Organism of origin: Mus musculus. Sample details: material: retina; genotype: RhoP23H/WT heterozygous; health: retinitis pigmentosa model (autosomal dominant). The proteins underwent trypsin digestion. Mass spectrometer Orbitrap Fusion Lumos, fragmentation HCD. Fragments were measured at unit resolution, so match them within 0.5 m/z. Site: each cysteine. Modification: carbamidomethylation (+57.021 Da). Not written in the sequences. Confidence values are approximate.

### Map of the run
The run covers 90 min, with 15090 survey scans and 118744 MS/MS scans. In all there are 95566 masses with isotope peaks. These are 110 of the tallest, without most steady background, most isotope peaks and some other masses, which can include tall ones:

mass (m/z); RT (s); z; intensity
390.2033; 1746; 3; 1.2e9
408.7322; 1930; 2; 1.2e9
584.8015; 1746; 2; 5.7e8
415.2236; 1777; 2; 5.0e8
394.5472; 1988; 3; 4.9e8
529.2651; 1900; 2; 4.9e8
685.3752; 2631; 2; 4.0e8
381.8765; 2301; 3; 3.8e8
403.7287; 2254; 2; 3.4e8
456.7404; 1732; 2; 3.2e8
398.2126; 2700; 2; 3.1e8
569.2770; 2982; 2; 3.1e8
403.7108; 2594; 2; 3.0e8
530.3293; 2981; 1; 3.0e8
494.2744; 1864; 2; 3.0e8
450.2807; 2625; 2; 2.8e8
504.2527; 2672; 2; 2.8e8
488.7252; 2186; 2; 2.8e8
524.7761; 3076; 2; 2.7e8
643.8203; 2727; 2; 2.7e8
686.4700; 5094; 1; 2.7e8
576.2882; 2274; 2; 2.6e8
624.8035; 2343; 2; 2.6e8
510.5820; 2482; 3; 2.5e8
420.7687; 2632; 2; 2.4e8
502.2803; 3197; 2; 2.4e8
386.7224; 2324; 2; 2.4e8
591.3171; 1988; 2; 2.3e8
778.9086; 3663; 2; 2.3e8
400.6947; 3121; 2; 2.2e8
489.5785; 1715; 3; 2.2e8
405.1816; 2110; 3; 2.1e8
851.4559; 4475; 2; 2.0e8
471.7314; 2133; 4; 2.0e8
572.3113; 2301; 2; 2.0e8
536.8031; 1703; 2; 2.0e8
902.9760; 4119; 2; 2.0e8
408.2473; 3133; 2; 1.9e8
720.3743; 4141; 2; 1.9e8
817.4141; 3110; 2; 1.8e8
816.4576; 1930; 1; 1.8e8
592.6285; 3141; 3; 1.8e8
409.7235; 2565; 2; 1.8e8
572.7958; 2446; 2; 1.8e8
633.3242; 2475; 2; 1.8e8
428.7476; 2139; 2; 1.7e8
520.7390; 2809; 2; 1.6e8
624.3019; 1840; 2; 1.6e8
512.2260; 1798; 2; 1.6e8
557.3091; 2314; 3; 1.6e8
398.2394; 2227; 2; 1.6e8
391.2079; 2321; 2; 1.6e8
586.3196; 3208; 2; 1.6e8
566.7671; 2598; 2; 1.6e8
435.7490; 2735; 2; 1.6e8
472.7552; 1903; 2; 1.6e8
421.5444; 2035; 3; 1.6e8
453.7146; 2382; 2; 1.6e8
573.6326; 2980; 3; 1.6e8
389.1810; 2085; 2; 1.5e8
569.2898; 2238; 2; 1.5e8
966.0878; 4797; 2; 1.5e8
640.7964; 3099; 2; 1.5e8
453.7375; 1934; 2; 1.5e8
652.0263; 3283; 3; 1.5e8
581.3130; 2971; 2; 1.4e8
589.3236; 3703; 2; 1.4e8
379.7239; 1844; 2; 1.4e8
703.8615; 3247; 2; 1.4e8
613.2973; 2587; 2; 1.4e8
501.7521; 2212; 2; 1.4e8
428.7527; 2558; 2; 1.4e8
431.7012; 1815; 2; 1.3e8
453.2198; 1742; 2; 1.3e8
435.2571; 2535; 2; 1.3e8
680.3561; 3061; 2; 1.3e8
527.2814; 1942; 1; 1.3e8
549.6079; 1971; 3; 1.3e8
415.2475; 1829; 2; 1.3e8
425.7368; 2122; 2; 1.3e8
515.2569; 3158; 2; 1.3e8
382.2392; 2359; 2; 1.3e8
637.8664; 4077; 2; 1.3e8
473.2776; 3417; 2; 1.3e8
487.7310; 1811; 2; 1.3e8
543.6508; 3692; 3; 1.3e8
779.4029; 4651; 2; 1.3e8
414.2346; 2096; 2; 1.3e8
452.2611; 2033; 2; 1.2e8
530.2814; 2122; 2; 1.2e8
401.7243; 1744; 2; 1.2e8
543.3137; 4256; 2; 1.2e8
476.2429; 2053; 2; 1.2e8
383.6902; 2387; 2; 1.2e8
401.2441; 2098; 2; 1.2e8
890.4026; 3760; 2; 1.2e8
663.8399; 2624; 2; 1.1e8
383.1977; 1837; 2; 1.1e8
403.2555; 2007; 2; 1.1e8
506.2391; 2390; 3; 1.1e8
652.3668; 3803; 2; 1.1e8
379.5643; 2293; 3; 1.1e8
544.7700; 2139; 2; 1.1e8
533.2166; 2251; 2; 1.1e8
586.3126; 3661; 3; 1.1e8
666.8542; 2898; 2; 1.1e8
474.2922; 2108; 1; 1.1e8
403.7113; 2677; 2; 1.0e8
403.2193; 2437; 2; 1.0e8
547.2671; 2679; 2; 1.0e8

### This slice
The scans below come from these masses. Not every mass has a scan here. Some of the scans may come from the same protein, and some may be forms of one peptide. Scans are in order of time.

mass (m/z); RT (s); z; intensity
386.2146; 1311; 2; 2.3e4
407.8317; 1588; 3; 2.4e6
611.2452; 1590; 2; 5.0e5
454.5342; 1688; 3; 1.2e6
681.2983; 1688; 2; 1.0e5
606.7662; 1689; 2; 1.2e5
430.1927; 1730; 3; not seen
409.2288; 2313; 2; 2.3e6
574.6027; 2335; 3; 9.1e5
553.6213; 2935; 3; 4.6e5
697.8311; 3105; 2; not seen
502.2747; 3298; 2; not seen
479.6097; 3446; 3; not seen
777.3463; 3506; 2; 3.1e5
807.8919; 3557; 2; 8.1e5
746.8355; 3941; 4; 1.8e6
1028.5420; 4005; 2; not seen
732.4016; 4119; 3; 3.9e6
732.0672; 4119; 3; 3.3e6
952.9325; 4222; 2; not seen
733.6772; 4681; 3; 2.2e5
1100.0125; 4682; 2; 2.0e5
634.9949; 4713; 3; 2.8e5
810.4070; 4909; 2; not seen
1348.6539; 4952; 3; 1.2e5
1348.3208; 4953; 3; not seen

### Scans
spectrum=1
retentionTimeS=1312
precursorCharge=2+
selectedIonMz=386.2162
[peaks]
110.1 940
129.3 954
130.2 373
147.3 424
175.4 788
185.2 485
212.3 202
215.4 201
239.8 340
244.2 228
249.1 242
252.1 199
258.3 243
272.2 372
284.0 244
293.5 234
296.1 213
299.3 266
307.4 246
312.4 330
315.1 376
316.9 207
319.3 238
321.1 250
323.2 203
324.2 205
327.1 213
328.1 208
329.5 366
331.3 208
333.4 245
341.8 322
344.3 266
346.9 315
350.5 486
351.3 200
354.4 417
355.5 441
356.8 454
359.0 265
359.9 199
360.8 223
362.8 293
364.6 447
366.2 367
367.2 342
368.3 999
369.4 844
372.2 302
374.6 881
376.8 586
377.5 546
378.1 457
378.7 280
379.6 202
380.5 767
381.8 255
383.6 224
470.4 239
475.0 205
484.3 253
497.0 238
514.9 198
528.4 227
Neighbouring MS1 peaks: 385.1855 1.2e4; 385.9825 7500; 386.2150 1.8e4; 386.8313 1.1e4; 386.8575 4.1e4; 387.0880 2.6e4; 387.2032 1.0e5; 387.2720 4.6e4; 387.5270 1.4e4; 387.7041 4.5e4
Peak assignments: 147.3 y1, 244.2 y2, 470.4 y4, 528.4 b5, 284.0 b3-H2O, 377.5 parent-H2O(2+)
Peptide call: EDGLLPK
Assignment confidence: 65%
Other contenders: none of these (35%)
From: Cell cycle and apoptosis regulator protein 2 (Ccar2, Q8VDP4), if the peptide is right

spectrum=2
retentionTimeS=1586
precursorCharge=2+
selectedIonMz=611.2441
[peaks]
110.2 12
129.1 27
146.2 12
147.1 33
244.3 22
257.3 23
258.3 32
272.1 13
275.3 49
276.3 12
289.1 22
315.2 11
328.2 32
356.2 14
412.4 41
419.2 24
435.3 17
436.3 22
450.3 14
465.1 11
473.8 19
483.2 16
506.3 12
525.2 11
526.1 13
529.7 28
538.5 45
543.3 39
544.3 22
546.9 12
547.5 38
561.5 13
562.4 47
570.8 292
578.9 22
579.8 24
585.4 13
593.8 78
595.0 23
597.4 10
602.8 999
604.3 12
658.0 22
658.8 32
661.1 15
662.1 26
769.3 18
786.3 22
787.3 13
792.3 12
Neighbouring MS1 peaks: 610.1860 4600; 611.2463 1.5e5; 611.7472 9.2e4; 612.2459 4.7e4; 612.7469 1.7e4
Peak assignments: 147.1 y1, 275.3 y2, 412.4 y3, 543.3 y4, 786.3 y6, 289.1 b2, 436.3 b3, 129.1 y1-H2O, 257.3 y2-H2O, 258.3 y2-NH3, 419.2 b3-NH3, 787.3 y6 isotope
Peptide call: QCM(+15.99)QDMHQK
Assignment confidence: 99%
From: Phosducin (Pdc, Q9QW08)

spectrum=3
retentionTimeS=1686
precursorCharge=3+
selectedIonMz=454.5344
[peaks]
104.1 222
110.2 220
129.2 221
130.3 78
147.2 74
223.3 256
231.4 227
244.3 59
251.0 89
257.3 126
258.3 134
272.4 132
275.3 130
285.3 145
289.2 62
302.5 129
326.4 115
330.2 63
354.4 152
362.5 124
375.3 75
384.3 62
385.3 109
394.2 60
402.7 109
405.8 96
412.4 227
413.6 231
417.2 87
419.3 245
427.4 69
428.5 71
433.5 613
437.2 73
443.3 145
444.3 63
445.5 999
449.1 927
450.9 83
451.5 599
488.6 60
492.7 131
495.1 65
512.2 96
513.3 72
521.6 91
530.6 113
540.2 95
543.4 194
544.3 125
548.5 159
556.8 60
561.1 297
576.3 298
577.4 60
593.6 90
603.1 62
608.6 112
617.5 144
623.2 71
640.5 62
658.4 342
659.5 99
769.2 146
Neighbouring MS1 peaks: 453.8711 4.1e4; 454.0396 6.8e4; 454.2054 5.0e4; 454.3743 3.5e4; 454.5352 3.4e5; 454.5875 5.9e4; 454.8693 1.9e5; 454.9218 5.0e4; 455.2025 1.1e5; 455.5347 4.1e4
Compared with scan 2, this peptide measures about 140.11 Da heavier. The peaks in common include that scan's y1, y2, y3 and y4. Shifted by that mass: scan 2's b3 to 576.3 (b4 here).
Peak assignments: 147.2 y1, 275.3 y2, 412.4 y3, 543.4 y4, 272.4 y4(2+), 658.4 y5, 285.3 b2, 445.5 b3, 223.3 b3(2+), 576.3 b4, 608.6 b9(2+), 258.3 y2-NH3, 129.2 a1 or y1-H2O, 104.1 immonium M, 110.2 immonium H, 577.4 b4 isotope, 659.5 y5 isotope
Peptide call: RQCMQDMHQK
Assignment confidence: 99%
From: Phosducin (Pdc, Q9QW08)

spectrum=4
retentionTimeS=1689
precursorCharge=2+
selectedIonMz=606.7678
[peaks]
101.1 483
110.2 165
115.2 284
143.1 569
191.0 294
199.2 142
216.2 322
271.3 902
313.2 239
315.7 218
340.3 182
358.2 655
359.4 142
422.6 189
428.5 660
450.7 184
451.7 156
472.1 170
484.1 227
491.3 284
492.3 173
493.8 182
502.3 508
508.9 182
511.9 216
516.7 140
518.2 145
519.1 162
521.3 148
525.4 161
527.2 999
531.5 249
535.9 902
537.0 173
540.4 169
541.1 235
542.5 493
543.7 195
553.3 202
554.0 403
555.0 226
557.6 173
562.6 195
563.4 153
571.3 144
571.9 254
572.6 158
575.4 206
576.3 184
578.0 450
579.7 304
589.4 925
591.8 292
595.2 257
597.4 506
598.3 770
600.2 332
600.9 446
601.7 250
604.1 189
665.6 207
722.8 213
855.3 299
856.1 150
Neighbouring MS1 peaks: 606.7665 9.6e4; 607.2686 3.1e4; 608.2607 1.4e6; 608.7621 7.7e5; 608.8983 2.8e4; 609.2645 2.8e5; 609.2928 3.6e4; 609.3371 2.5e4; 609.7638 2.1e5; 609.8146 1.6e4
Peak assignments: 191.0 y2, 502.3 y5, 315.7 y6(2+), 855.3 y8, 428.5 y8(2+), 535.9 y10(2+), 571.3 y11(2+), 143.1 b2, 271.3 b3, 358.2 b4, 115.2 a2, 597.4 parent-H2O(2+), 110.2 immonium H, 359.4 b4 isotope, 856.1 y8 isotope
Peptide call: AAQSPQQHSSGD
Assignment confidence: 99%
From: Monocarboxylate transporter 1 (Slc16a1, P53986)

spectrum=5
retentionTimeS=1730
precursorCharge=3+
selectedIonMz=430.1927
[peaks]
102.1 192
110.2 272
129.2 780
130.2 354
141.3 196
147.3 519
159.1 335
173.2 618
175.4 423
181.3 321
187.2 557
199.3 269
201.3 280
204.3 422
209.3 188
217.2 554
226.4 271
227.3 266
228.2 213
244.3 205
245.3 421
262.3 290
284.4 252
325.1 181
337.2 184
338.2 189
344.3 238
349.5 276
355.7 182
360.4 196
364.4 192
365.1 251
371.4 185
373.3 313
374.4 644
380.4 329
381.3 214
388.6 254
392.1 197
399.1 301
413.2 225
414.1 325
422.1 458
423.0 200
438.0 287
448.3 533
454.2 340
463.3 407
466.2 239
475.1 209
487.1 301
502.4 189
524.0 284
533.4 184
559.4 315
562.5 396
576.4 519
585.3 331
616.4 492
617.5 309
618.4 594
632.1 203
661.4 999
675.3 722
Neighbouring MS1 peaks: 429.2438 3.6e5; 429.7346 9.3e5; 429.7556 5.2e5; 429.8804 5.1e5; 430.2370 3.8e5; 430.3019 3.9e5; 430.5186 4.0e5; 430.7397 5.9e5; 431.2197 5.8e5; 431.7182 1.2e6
Peak assignments: 147.3 y1, 454.2 y4, 585.3 y5, 380.4 y7(2+), 438.0 y8(2+), 466.2 y9(2+), 338.2 y3-NH3, 110.2 immonium H
Peptide call: ENNGDSSMVAHK
Assignment confidence: 99%
From: Protein phosphatase 1E (Ppm1e, Q80TL0)

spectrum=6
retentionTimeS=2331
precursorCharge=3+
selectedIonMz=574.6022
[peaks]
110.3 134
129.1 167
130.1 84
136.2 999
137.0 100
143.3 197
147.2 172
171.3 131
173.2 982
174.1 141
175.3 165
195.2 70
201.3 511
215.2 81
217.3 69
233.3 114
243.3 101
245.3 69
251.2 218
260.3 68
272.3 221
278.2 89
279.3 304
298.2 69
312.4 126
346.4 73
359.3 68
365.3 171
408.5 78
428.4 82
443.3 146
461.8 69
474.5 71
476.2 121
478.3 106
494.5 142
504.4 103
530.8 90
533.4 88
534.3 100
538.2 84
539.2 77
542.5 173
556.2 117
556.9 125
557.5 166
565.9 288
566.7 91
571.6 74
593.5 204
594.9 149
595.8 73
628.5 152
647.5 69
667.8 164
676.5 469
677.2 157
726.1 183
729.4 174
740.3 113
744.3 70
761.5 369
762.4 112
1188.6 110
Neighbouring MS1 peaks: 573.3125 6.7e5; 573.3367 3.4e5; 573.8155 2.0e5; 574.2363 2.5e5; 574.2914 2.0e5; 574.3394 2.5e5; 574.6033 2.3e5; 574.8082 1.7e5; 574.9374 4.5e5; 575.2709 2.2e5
Peak assignments: 175.3 y1, 312.4 y2, 443.3 y3, 571.6 y4, 628.5 y5, 729.4 y6, 365.3 y6(2+), 1188.6 y10, 594.9 y10(2+), 676.5 y11(2+), 726.1 y12(2+), 761.5 y13(2+), 201.3 b2, 272.3 b3, 534.3 b5, 173.2 a2, 110.3 immonium H, 136.2 immonium Y
Peptide call: TVAVYSEQDTGQMHR
Assignment confidence: 99%
From: Pyruvate carboxylase, mitochondrial (Pc, Q05920)

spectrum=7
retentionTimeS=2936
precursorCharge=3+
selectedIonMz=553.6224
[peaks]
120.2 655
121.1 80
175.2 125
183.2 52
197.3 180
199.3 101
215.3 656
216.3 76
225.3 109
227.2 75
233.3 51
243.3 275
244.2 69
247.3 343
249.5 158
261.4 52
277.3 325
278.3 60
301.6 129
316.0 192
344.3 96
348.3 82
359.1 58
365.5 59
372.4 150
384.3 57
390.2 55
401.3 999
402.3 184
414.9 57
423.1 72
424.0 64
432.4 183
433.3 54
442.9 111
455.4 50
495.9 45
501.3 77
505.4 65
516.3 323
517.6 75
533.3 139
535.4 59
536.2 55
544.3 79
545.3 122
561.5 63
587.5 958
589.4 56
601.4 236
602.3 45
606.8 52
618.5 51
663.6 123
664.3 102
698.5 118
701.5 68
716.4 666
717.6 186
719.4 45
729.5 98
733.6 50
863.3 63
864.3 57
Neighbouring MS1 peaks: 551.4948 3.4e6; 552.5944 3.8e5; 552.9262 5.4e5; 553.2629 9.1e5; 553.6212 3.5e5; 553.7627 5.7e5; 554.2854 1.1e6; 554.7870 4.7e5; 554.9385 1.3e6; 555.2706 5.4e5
Peak assignments: 175.2 y1, 432.4 y3, 561.5 y4, 414.9 y7(2+), 601.4 b5, 301.6 b5(2+), 716.4 b6, 544.3 y4-NH3, 225.3 b2-NH3, 698.5 b6-H2O or y6-NH3, 433.3 y3 isotope, 602.3 b5 isotope, 717.6 b6 isotope
Peptide call: KLIVM(+15.99)DNLGPEQER picked at isotope +1
Assignment confidence: 35%
Other contenders: KLIVM(+15.99)DN(+0.98)LGPEQER (15%); KLIVM(+15.99)DNLGPEQ(+0.98)ER (10%); LTFQAGDPYYISKR (5%); none of these (35%)
From: Signal-induced proliferation-associated 1-like protein 3 (Sipa1l3, G3X9J0), if the peptide is right

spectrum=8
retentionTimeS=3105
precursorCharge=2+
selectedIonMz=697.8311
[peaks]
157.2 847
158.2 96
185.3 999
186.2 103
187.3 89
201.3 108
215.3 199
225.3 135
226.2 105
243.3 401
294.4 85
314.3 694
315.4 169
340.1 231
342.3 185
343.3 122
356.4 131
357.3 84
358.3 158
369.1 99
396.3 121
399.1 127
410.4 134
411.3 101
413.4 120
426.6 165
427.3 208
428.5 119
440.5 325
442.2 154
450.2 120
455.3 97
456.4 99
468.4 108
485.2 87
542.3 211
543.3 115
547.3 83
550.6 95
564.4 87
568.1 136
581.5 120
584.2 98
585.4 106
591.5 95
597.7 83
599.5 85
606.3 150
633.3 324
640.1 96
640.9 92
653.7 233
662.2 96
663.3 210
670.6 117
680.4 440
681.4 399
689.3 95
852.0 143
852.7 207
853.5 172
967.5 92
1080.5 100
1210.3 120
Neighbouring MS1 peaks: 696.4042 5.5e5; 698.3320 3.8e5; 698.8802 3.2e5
Peak assignments: 967.5 y8, 1080.5 y9, 185.3 b2, 314.3 b3, 427.3 b4, 542.3 b5, 157.2 a2
Peptide call: ALELDPDNDTYK picked at isotope +1
Assignment confidence: 75%
Other contenders: QGKLDEAEDDFK (15%)
From: Small glutamine-rich tetratricopeptide repeat-containing protein alpha (Sgta, Q8BJU0), if the peptide is right

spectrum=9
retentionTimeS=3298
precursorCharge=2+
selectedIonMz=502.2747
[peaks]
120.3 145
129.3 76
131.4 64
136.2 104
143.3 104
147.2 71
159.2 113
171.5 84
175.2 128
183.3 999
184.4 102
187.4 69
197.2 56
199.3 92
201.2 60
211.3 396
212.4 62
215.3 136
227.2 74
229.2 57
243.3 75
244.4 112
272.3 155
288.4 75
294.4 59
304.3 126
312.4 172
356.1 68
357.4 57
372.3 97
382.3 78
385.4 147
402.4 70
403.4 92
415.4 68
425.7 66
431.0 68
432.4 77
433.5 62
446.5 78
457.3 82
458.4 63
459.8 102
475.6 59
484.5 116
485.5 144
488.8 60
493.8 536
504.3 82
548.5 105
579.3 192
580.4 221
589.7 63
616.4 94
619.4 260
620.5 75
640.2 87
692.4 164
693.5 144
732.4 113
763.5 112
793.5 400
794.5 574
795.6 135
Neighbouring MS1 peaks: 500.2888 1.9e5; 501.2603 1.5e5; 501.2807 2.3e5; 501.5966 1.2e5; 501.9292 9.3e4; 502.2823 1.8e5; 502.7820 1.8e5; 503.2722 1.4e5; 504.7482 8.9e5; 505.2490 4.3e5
Peak assignments: 175.2 y1, 272.3 y2, 432.4 y3, 579.3 y4, 692.4 y5, 793.5 y6, 211.3 b2, 312.4 b3, 732.4 b6, 294.4 b3-H2O, 183.3 a2, 120.3 immonium F
Peptide call: IPTLFCPR
Assignment confidence: 99%
From: ER membrane associated RNA degradation (Ermard, E9Q048)

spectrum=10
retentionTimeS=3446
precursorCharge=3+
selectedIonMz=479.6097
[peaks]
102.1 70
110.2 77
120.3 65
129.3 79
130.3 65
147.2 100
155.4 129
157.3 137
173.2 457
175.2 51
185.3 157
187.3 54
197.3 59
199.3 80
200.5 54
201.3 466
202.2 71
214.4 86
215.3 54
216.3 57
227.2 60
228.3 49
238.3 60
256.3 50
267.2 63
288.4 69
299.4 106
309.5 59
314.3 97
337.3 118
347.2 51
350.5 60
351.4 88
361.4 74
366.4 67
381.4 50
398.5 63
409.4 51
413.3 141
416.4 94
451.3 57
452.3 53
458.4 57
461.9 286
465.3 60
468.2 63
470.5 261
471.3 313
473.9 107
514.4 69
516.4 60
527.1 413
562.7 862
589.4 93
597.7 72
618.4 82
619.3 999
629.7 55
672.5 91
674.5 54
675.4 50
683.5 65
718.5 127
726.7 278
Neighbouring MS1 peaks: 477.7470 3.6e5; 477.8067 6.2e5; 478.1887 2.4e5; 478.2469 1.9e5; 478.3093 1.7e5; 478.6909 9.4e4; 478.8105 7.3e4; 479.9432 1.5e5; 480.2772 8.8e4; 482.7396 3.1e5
Peak assignments: 147.2 y1, 361.4 y3, 726.7 y6, 527.1 y9(2+), 562.7 y10(2+), 619.3 y11(2+), 201.3 b2, 314.3 b3, 458.4 y4-H2O, 173.2 a2, 413.3 y7(2+) or y11(3+), 470.5 y8(2+) or a5, 589.4 y5 or b11(2+), 473.9 parent-H2O(3+), 110.2 immonium H
Peptide call: AEIAINVHLDTLK
Assignment confidence: 99%
From: Cyclic nucleotide-gated channel alpha-1 (Cnga1, P29974) (or a close relative)

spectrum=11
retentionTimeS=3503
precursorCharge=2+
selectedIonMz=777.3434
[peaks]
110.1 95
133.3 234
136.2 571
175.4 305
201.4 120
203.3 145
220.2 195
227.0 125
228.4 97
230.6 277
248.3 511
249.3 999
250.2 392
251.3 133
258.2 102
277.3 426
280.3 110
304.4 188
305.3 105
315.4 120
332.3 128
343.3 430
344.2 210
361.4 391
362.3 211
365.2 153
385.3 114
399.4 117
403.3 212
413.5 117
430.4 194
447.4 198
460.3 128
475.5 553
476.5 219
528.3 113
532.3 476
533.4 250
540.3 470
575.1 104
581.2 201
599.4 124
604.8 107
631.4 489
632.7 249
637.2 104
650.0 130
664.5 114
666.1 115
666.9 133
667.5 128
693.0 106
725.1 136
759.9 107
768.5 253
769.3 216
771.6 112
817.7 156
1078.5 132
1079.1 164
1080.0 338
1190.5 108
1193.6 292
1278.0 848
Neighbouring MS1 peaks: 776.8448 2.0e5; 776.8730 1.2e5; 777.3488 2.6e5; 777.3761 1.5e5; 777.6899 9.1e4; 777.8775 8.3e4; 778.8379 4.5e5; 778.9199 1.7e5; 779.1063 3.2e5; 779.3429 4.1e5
Peak assignments: no ion series assigned
Peptide call: no reliable match

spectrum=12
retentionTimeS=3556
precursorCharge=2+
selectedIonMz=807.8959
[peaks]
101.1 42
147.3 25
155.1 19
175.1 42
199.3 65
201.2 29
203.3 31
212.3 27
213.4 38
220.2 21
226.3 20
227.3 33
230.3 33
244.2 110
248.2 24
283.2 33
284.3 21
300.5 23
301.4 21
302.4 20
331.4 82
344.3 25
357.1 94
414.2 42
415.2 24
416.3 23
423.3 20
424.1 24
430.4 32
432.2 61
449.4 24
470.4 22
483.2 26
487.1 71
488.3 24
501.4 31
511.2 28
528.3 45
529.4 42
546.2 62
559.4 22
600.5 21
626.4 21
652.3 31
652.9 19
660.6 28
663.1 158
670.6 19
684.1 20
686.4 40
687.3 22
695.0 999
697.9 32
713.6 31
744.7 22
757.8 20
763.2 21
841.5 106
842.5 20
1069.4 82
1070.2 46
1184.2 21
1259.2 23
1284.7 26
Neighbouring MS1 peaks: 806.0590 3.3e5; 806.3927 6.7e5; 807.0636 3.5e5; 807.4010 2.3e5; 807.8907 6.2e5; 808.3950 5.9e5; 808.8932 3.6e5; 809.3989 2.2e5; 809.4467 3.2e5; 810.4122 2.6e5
Peak assignments: 147.3 y1, 430.4 y3, 600.5 y5, 841.5 y8, 1069.4 y10, 1284.7 y12, 331.4 b3, 432.2 b4, 546.2 b5, 470.4 y4-NH3, 414.2 b4-H2O, 528.3 b5-H2O, 626.4 b6-NH3, 175.1 a2, 842.5 y8 isotope
Peptide call: MAQTNPMPGSLGPWK
Assignment confidence: 98%
From: Beta-A3/A1 crystallin protein (Cryba1, Q9QXC6)

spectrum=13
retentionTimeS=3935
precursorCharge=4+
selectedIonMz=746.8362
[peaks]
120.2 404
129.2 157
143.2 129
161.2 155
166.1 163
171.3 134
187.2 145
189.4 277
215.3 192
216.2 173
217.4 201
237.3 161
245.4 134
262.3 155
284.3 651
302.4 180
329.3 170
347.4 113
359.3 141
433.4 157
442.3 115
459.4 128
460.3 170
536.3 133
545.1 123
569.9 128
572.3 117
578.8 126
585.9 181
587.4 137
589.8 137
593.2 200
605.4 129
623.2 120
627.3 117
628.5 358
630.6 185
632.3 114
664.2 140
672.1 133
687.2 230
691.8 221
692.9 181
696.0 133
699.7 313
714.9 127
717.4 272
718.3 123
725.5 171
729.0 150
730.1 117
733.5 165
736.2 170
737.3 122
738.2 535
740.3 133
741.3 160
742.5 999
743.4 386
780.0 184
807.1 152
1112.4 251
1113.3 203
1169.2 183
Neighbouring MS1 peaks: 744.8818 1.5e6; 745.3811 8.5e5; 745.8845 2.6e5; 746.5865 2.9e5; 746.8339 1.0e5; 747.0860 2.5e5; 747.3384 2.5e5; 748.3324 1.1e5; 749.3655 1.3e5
Peak assignments: 807.1 y13(2+), 1112.4 y18(2+), 189.4 b2, 302.4 b3, 433.4 b4, 284.3 b3-H2O, 161.2 a2, 733.5 a7 or y12-H2O(2+), 120.2 immonium F
Peptide call: STLMNTLFNTTFETEEASHHEECVR picked at isotope +1
Assignment confidence: 65%
Other contenders: STLMNTLFN(+0.98)TTFETEEASHHEECVR (15%); none of these (20%)
From: Septin-8 (Septin8, Q8CHH9)

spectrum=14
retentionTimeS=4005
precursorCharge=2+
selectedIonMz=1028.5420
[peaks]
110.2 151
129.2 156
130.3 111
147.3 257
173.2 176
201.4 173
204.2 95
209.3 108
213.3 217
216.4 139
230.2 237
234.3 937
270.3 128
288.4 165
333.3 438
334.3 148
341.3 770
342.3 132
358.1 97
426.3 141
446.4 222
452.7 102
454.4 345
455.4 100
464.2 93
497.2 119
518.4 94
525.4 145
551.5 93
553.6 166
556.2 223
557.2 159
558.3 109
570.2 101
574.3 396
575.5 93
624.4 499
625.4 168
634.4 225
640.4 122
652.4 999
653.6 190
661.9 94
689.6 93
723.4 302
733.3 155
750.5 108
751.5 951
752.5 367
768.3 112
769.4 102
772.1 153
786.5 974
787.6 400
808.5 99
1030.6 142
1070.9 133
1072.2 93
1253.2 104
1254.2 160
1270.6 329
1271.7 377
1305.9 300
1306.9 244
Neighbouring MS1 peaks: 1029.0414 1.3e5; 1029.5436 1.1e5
Peak assignments: 147.3 y1, 234.3 y2, 333.3 y3, 446.4 y4, 574.3 y5, 689.6 y6, 786.5 y7, 551.5 y10(2+), 1305.9 y12, 201.4 b2, 288.4 b3, 652.4 b7, 751.5 b8, 808.5 b9, 1270.6 b13, 129.2 y1-H2O, 270.3 b3-H2O, 634.4 b7-H2O, 173.2 a2, 723.4 a8, 110.2 immonium H, 752.5 b8 isotope, 787.6 y7 isotope, 1306.9 y12 isotope
Peptide call: SLSLGGHVGFDSLPDQLVSK
Assignment confidence: 99%
From: Septin-8 (Septin8, Q8CHH9)

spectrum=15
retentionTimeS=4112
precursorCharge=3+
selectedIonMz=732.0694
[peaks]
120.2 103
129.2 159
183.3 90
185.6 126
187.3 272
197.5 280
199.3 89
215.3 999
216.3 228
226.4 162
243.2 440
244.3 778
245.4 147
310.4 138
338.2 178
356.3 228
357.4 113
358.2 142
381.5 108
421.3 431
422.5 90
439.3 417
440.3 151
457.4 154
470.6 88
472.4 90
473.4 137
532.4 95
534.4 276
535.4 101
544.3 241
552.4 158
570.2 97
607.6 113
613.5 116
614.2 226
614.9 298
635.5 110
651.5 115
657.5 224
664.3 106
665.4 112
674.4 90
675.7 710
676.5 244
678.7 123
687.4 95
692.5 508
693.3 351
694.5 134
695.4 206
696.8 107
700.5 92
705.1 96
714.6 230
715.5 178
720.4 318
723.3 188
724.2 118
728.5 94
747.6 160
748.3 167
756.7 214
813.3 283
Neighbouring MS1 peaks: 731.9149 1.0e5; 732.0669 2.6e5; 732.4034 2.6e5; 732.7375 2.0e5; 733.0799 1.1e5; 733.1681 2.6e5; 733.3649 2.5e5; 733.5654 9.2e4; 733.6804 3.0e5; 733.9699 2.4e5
Peak assignments: 244.3 y2, 472.4 y4, 692.5 y13(2+), 756.7 y14(2+), 813.3 y15(2+), 243.2 b2, 356.3 b3, 457.4 b4, 129.2 y1-H2O, 439.3 b4-H2O, 552.4 b5-H2O, 215.3 a2, 747.6 y6 or y14-H2O(2+), 120.2 immonium F, 440.3 b4-H2O isotope
Peptide call: EILTLLQGVHQGTGFQDIPK
Assignment confidence: 99%
From: Translin (Tsn, Q62348)

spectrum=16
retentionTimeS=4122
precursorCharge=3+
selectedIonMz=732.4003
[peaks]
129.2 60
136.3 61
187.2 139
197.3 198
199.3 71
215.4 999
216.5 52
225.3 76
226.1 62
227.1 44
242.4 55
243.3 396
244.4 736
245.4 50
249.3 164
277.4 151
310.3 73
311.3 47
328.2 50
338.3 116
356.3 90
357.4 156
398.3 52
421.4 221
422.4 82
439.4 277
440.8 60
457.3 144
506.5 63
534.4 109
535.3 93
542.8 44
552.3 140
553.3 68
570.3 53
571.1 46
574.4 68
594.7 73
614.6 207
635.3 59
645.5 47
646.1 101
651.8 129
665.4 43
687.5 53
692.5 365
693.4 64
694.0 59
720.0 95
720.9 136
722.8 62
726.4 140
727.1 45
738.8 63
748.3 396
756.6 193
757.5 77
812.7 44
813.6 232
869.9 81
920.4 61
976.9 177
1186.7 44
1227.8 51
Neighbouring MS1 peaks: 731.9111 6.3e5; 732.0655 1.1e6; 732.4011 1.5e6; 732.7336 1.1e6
Compared with scan 15, this peptide measures about 0.99 Da heavier. Recurring here: scan 15's b2, b3, b4, y2, y13(2+) and y15(2+).
Peak assignments: 244.4 y2, 357.4 y3, 748.3 y6, 692.5 y13(2+), 813.6 y15(2+), 869.9 y16(2+), 243.3 b2, 356.3 b3, 457.3 b4, 570.3 b5, 645.5 b12(2+), 976.9 b18(2+), 129.2 y1-H2O, 225.3 b2-H2O, 338.3 b3-H2O, 439.4 b4-H2O, 215.4 a2
Peptide call: EILTLLQGVHQGTGFQ(+0.98)DIPK
Assignment confidence: 60%
Other contenders: EILTLLQGVHQGTGFQDIPK picked at isotope +1 (25%); EILTLLQ(+0.98)GVHQGTGFQDIPK (5%)
From: Translin (Tsn, Q62348)

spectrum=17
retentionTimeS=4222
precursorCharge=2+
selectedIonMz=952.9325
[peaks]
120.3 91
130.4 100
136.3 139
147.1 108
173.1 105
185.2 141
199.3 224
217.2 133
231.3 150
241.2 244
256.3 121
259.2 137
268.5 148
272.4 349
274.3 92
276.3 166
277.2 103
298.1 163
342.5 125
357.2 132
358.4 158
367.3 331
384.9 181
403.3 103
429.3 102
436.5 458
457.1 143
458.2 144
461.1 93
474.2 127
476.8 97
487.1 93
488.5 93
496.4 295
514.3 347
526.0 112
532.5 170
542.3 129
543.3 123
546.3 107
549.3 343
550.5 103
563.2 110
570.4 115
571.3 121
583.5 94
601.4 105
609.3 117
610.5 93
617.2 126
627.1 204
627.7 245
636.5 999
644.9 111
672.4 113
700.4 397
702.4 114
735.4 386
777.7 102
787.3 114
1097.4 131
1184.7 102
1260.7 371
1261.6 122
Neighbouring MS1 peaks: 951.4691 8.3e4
Peak assignments: 147.1 y1, 276.3 y2, 436.5 y3, 549.3 y4, 636.5 y5, 735.4 y6, 1097.4 y9, 1260.7 y10, 259.2 b2, 403.3 b4, 241.2 b2-H2O, 298.1 b3-H2O, 514.3 b5-H2O, 231.3 a2, 617.2 a6, 532.5 b5 or y4-NH3, 120.3 immonium F, 136.3 immonium Y, 550.5 y4 isotope, 1261.6 y10 isotope
Peptide call: EEGSELYSQFVSLCEK
Assignment confidence: 99%
From: D-aminoacyl-tRNA deacylase 2 (Dtd2, Q8BHA3)

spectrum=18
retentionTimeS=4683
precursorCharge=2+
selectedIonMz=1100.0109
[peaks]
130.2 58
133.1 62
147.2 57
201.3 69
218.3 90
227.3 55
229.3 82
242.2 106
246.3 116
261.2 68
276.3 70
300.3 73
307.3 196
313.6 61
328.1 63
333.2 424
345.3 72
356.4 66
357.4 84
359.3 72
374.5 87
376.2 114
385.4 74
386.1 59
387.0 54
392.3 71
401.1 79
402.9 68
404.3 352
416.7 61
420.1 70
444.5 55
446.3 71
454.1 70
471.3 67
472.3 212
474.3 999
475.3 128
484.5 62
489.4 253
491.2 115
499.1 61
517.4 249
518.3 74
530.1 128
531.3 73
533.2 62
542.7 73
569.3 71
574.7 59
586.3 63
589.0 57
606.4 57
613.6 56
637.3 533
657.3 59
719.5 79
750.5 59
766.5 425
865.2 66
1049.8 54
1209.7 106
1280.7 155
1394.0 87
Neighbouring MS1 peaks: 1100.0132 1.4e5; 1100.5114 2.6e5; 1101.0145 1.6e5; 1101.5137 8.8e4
Peak assignments: 147.2 y1, 246.3 y2, 474.3 y4, 637.3 y5, 766.5 y6, 1049.8 y9, 1209.7 y10, 1280.7 y11, 1394.0 y12, 218.3 b2, 333.2 b3, 404.3 b4, 517.4 b5, 719.5 b7, 130.2 y1-NH3, 229.3 y2-NH3, 359.3 y3-H2O, 386.1 b4-H2O, 376.2 a4, 489.4 a5, 475.3 y4 isotope, 518.3 b5 isotope
Peptide call: GCDALN(+0.98)SSLACLAVEYPMVK
Assignment confidence: 95%
From: Phosducin (Pdc, Q9QW08)

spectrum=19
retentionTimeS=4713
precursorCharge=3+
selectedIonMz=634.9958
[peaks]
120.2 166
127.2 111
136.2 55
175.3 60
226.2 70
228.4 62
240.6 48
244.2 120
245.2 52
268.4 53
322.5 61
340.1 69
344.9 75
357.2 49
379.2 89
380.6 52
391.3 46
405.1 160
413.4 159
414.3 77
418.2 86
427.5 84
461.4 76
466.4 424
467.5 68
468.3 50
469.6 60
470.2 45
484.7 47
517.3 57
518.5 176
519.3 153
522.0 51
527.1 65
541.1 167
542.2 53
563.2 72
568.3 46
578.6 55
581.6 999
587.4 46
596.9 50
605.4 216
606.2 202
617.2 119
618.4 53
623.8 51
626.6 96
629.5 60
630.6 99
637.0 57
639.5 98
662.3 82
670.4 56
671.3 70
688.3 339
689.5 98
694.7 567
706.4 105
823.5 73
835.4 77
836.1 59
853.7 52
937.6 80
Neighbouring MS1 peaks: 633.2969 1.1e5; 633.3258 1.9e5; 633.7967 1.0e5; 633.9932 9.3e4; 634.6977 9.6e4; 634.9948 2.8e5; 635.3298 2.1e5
Peak assignments: 706.4 y6, 541.1 y9(2+), 518.5 y14(3+), 127.2 b2(2+), 617.2 y5-H2O, 688.3 y6-H2O, 466.4 y8-H2O(2+), 120.2 immonium F
Peptide call: DHPTAATKMSRALAEFR picked at isotope +1
Assignment confidence: 55%
Other contenders: none of these (45%)
From: Pyruvate carboxylase, mitochondrial (Pc, Q05920), if the peptide is right

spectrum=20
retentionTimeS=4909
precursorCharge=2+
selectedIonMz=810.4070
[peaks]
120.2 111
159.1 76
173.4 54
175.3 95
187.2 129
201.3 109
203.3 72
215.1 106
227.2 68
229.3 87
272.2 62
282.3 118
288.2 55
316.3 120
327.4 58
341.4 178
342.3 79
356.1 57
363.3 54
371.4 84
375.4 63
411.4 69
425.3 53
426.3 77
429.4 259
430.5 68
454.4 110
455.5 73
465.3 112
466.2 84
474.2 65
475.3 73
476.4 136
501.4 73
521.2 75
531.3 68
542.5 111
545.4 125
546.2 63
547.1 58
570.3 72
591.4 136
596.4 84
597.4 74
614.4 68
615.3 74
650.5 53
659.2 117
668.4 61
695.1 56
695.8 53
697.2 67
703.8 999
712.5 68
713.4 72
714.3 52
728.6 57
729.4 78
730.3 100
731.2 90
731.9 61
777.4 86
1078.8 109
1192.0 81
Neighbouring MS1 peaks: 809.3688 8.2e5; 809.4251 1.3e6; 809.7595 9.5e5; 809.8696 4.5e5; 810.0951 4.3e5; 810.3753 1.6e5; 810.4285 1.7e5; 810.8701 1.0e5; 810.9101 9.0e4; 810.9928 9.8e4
Peak assignments: 175.3 y1, 363.3 y3, 476.4 y4, 591.4 y5, 1078.8 y8, 596.4 y9(2+), 201.3 b2, 429.4 b4, 542.5 b5, 728.6 b6, 282.3 b3-H2O, 411.4 b4-H2O, 173.4 a2, 159.1 immonium W, 430.5 b4 isotope
Peptide call: LSVEIWDWDLTSR
Assignment confidence: 99%
From: Protein kinase C beta type (Prkcb, P68404)

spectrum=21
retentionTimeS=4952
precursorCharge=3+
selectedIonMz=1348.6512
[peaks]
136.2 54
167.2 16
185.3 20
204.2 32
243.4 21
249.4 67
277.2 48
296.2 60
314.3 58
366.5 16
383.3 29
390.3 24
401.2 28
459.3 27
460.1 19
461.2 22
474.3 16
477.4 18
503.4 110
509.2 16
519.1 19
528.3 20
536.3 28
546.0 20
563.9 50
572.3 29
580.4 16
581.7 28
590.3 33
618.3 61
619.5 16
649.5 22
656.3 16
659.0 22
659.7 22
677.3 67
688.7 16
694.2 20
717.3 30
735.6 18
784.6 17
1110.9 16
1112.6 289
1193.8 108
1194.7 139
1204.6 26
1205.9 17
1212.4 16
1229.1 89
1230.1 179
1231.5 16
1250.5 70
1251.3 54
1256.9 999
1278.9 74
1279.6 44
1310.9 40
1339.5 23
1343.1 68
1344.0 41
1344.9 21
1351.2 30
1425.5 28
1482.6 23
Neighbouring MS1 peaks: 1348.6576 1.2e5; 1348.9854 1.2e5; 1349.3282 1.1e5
Peak assignments: 390.3 y3, 503.4 y4, 618.3 y5, 717.3 y6, 459.3 y8(2+), 1204.6 y11, 1193.8 y21(2+), 1229.1 y22(2+), 1278.9 y23(2+), 1343.1 y24(2+), 1310.9 y34(3+), 277.2 b2, 461.2 b4, 590.3 b5, 677.3 b6, 572.3 b5-H2O, 136.2 immonium Y
Peptide call: LYPSESYLQNYEVAYPDCSPVHLISEASLVDLNTR picked at isotope +1
Assignment confidence: 65%
Other contenders: LYPSESYLQN(+0.98)YEVAYPDCSPVHLISEASLVDLNTR (10%); LYPSESYLQ(+0.98)NYEVAYPDCSPVHLISEASLVDLNTR (5%); none of these (20%)
From: Mitochondrial amidoxime reducing component 2 (Mtarc2, Q922Q1), if the peptide is right

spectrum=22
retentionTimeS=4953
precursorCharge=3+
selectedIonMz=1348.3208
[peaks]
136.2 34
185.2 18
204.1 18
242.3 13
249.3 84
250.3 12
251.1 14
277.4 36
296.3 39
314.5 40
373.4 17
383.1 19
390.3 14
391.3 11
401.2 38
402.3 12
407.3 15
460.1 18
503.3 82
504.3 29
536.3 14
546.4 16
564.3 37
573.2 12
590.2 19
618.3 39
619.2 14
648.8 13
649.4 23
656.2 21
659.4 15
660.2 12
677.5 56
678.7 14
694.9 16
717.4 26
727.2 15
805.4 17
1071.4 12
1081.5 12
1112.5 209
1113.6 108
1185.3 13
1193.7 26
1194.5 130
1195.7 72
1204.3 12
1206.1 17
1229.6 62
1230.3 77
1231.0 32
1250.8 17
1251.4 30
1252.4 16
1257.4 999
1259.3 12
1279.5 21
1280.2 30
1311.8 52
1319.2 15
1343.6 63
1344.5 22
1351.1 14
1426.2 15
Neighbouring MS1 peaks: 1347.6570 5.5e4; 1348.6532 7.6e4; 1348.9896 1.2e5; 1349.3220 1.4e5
Peak assignments: 503.3 y4, 618.3 y5, 717.4 y6, 1112.5 y20(2+), 1193.7 y21(2+), 1343.6 y24(2+), 277.4 b2, 677.5 b6, 249.3 a2, 649.4 a6, 136.2 immonium Y, 504.3 y4 isotope, 619.2 y5 isotope, 678.7 b6 isotope
Peptide call: LYPSESYLQNYEVAYPDCSPVHLISEASLVDLNTR
Assignment confidence: 90%
From: Mitochondrial amidoxime reducing component 2 (Mtarc2, Q922Q1)

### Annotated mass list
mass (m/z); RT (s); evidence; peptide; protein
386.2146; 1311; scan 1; EDGLLPK (uncertain); Ccar2, if the peptide is right
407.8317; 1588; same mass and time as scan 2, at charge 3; QCM(+15.99)QDMHQK; Pdc
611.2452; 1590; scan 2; QCM(+15.99)QDMHQK; Pdc
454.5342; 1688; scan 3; RQCMQDMHQK; Pdc
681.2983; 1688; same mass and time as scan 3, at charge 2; RQCMQDMHQK; Pdc
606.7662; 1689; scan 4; AAQSPQQHSSGD; Slc16a1
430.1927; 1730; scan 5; ENNGDSSMVAHK; Ppm1e
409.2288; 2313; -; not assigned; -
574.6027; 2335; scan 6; TVAVYSEQDTGQMHR; Pc
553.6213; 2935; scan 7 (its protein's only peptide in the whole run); KLIVM(+15.99)DNLGPEQER picked at isotope +1 (only a guess); Sipa1l3, if the peptide is right (rests on one peptide)
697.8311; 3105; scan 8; ALELDPDNDTYK picked at isotope +1 (uncertain); Sgta, if the peptide is right
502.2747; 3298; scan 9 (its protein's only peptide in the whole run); IPTLFCPR; Ermard (rests on one peptide)
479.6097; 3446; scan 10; AEIAINVHLDTLK; Cnga1 (or a close relative)
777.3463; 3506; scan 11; not assigned; -
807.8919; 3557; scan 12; MAQTNPMPGSLGPWK; Cryba1
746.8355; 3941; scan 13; STLMNTLFNTTFETEEASHHEECVR picked at isotope +1 (uncertain); Septin8
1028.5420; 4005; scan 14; SLSLGGHVGFDSLPDQLVSK; Septin8
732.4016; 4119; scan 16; EILTLLQGVHQGTGFQ(+0.98)DIPK (modification uncertain); Tsn
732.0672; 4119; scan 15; EILTLLQGVHQGTGFQDIPK; Tsn
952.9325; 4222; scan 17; EEGSELYSQFVSLCEK; Dtd2
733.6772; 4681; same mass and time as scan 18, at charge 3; GCDALN(+0.98)SSLACLAVEYPMVK; Pdc
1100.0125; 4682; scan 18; GCDALN(+0.98)SSLACLAVEYPMVK; Pdc
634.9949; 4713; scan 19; DHPTAATKMSRALAEFR picked at isotope +1 (uncertain); Pc, if the peptide is right
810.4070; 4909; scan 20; LSVEIWDWDLTSR; Prkcb
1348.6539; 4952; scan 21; LYPSESYLQNYEVAYPDCSPVHLISEASLVDLNTR picked at isotope +1 (uncertain); Mtarc2, if the peptide is right
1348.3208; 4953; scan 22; LYPSESYLQNYEVAYPDCSPVHLISEASLVDLNTR; Mtarc2

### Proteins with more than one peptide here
- Scans 2, 3 and 18: 3 peptides of Phosducin (Pdc, Q9QW08). These scans cover residues 93-102 and 145-164 of its 244 residues.
- Scans 13 and 14: 2 peptides of Septin-8 (Septin8, Q8CHH9). These scans cover residues 18-37 and 58-82 of its 429 residues.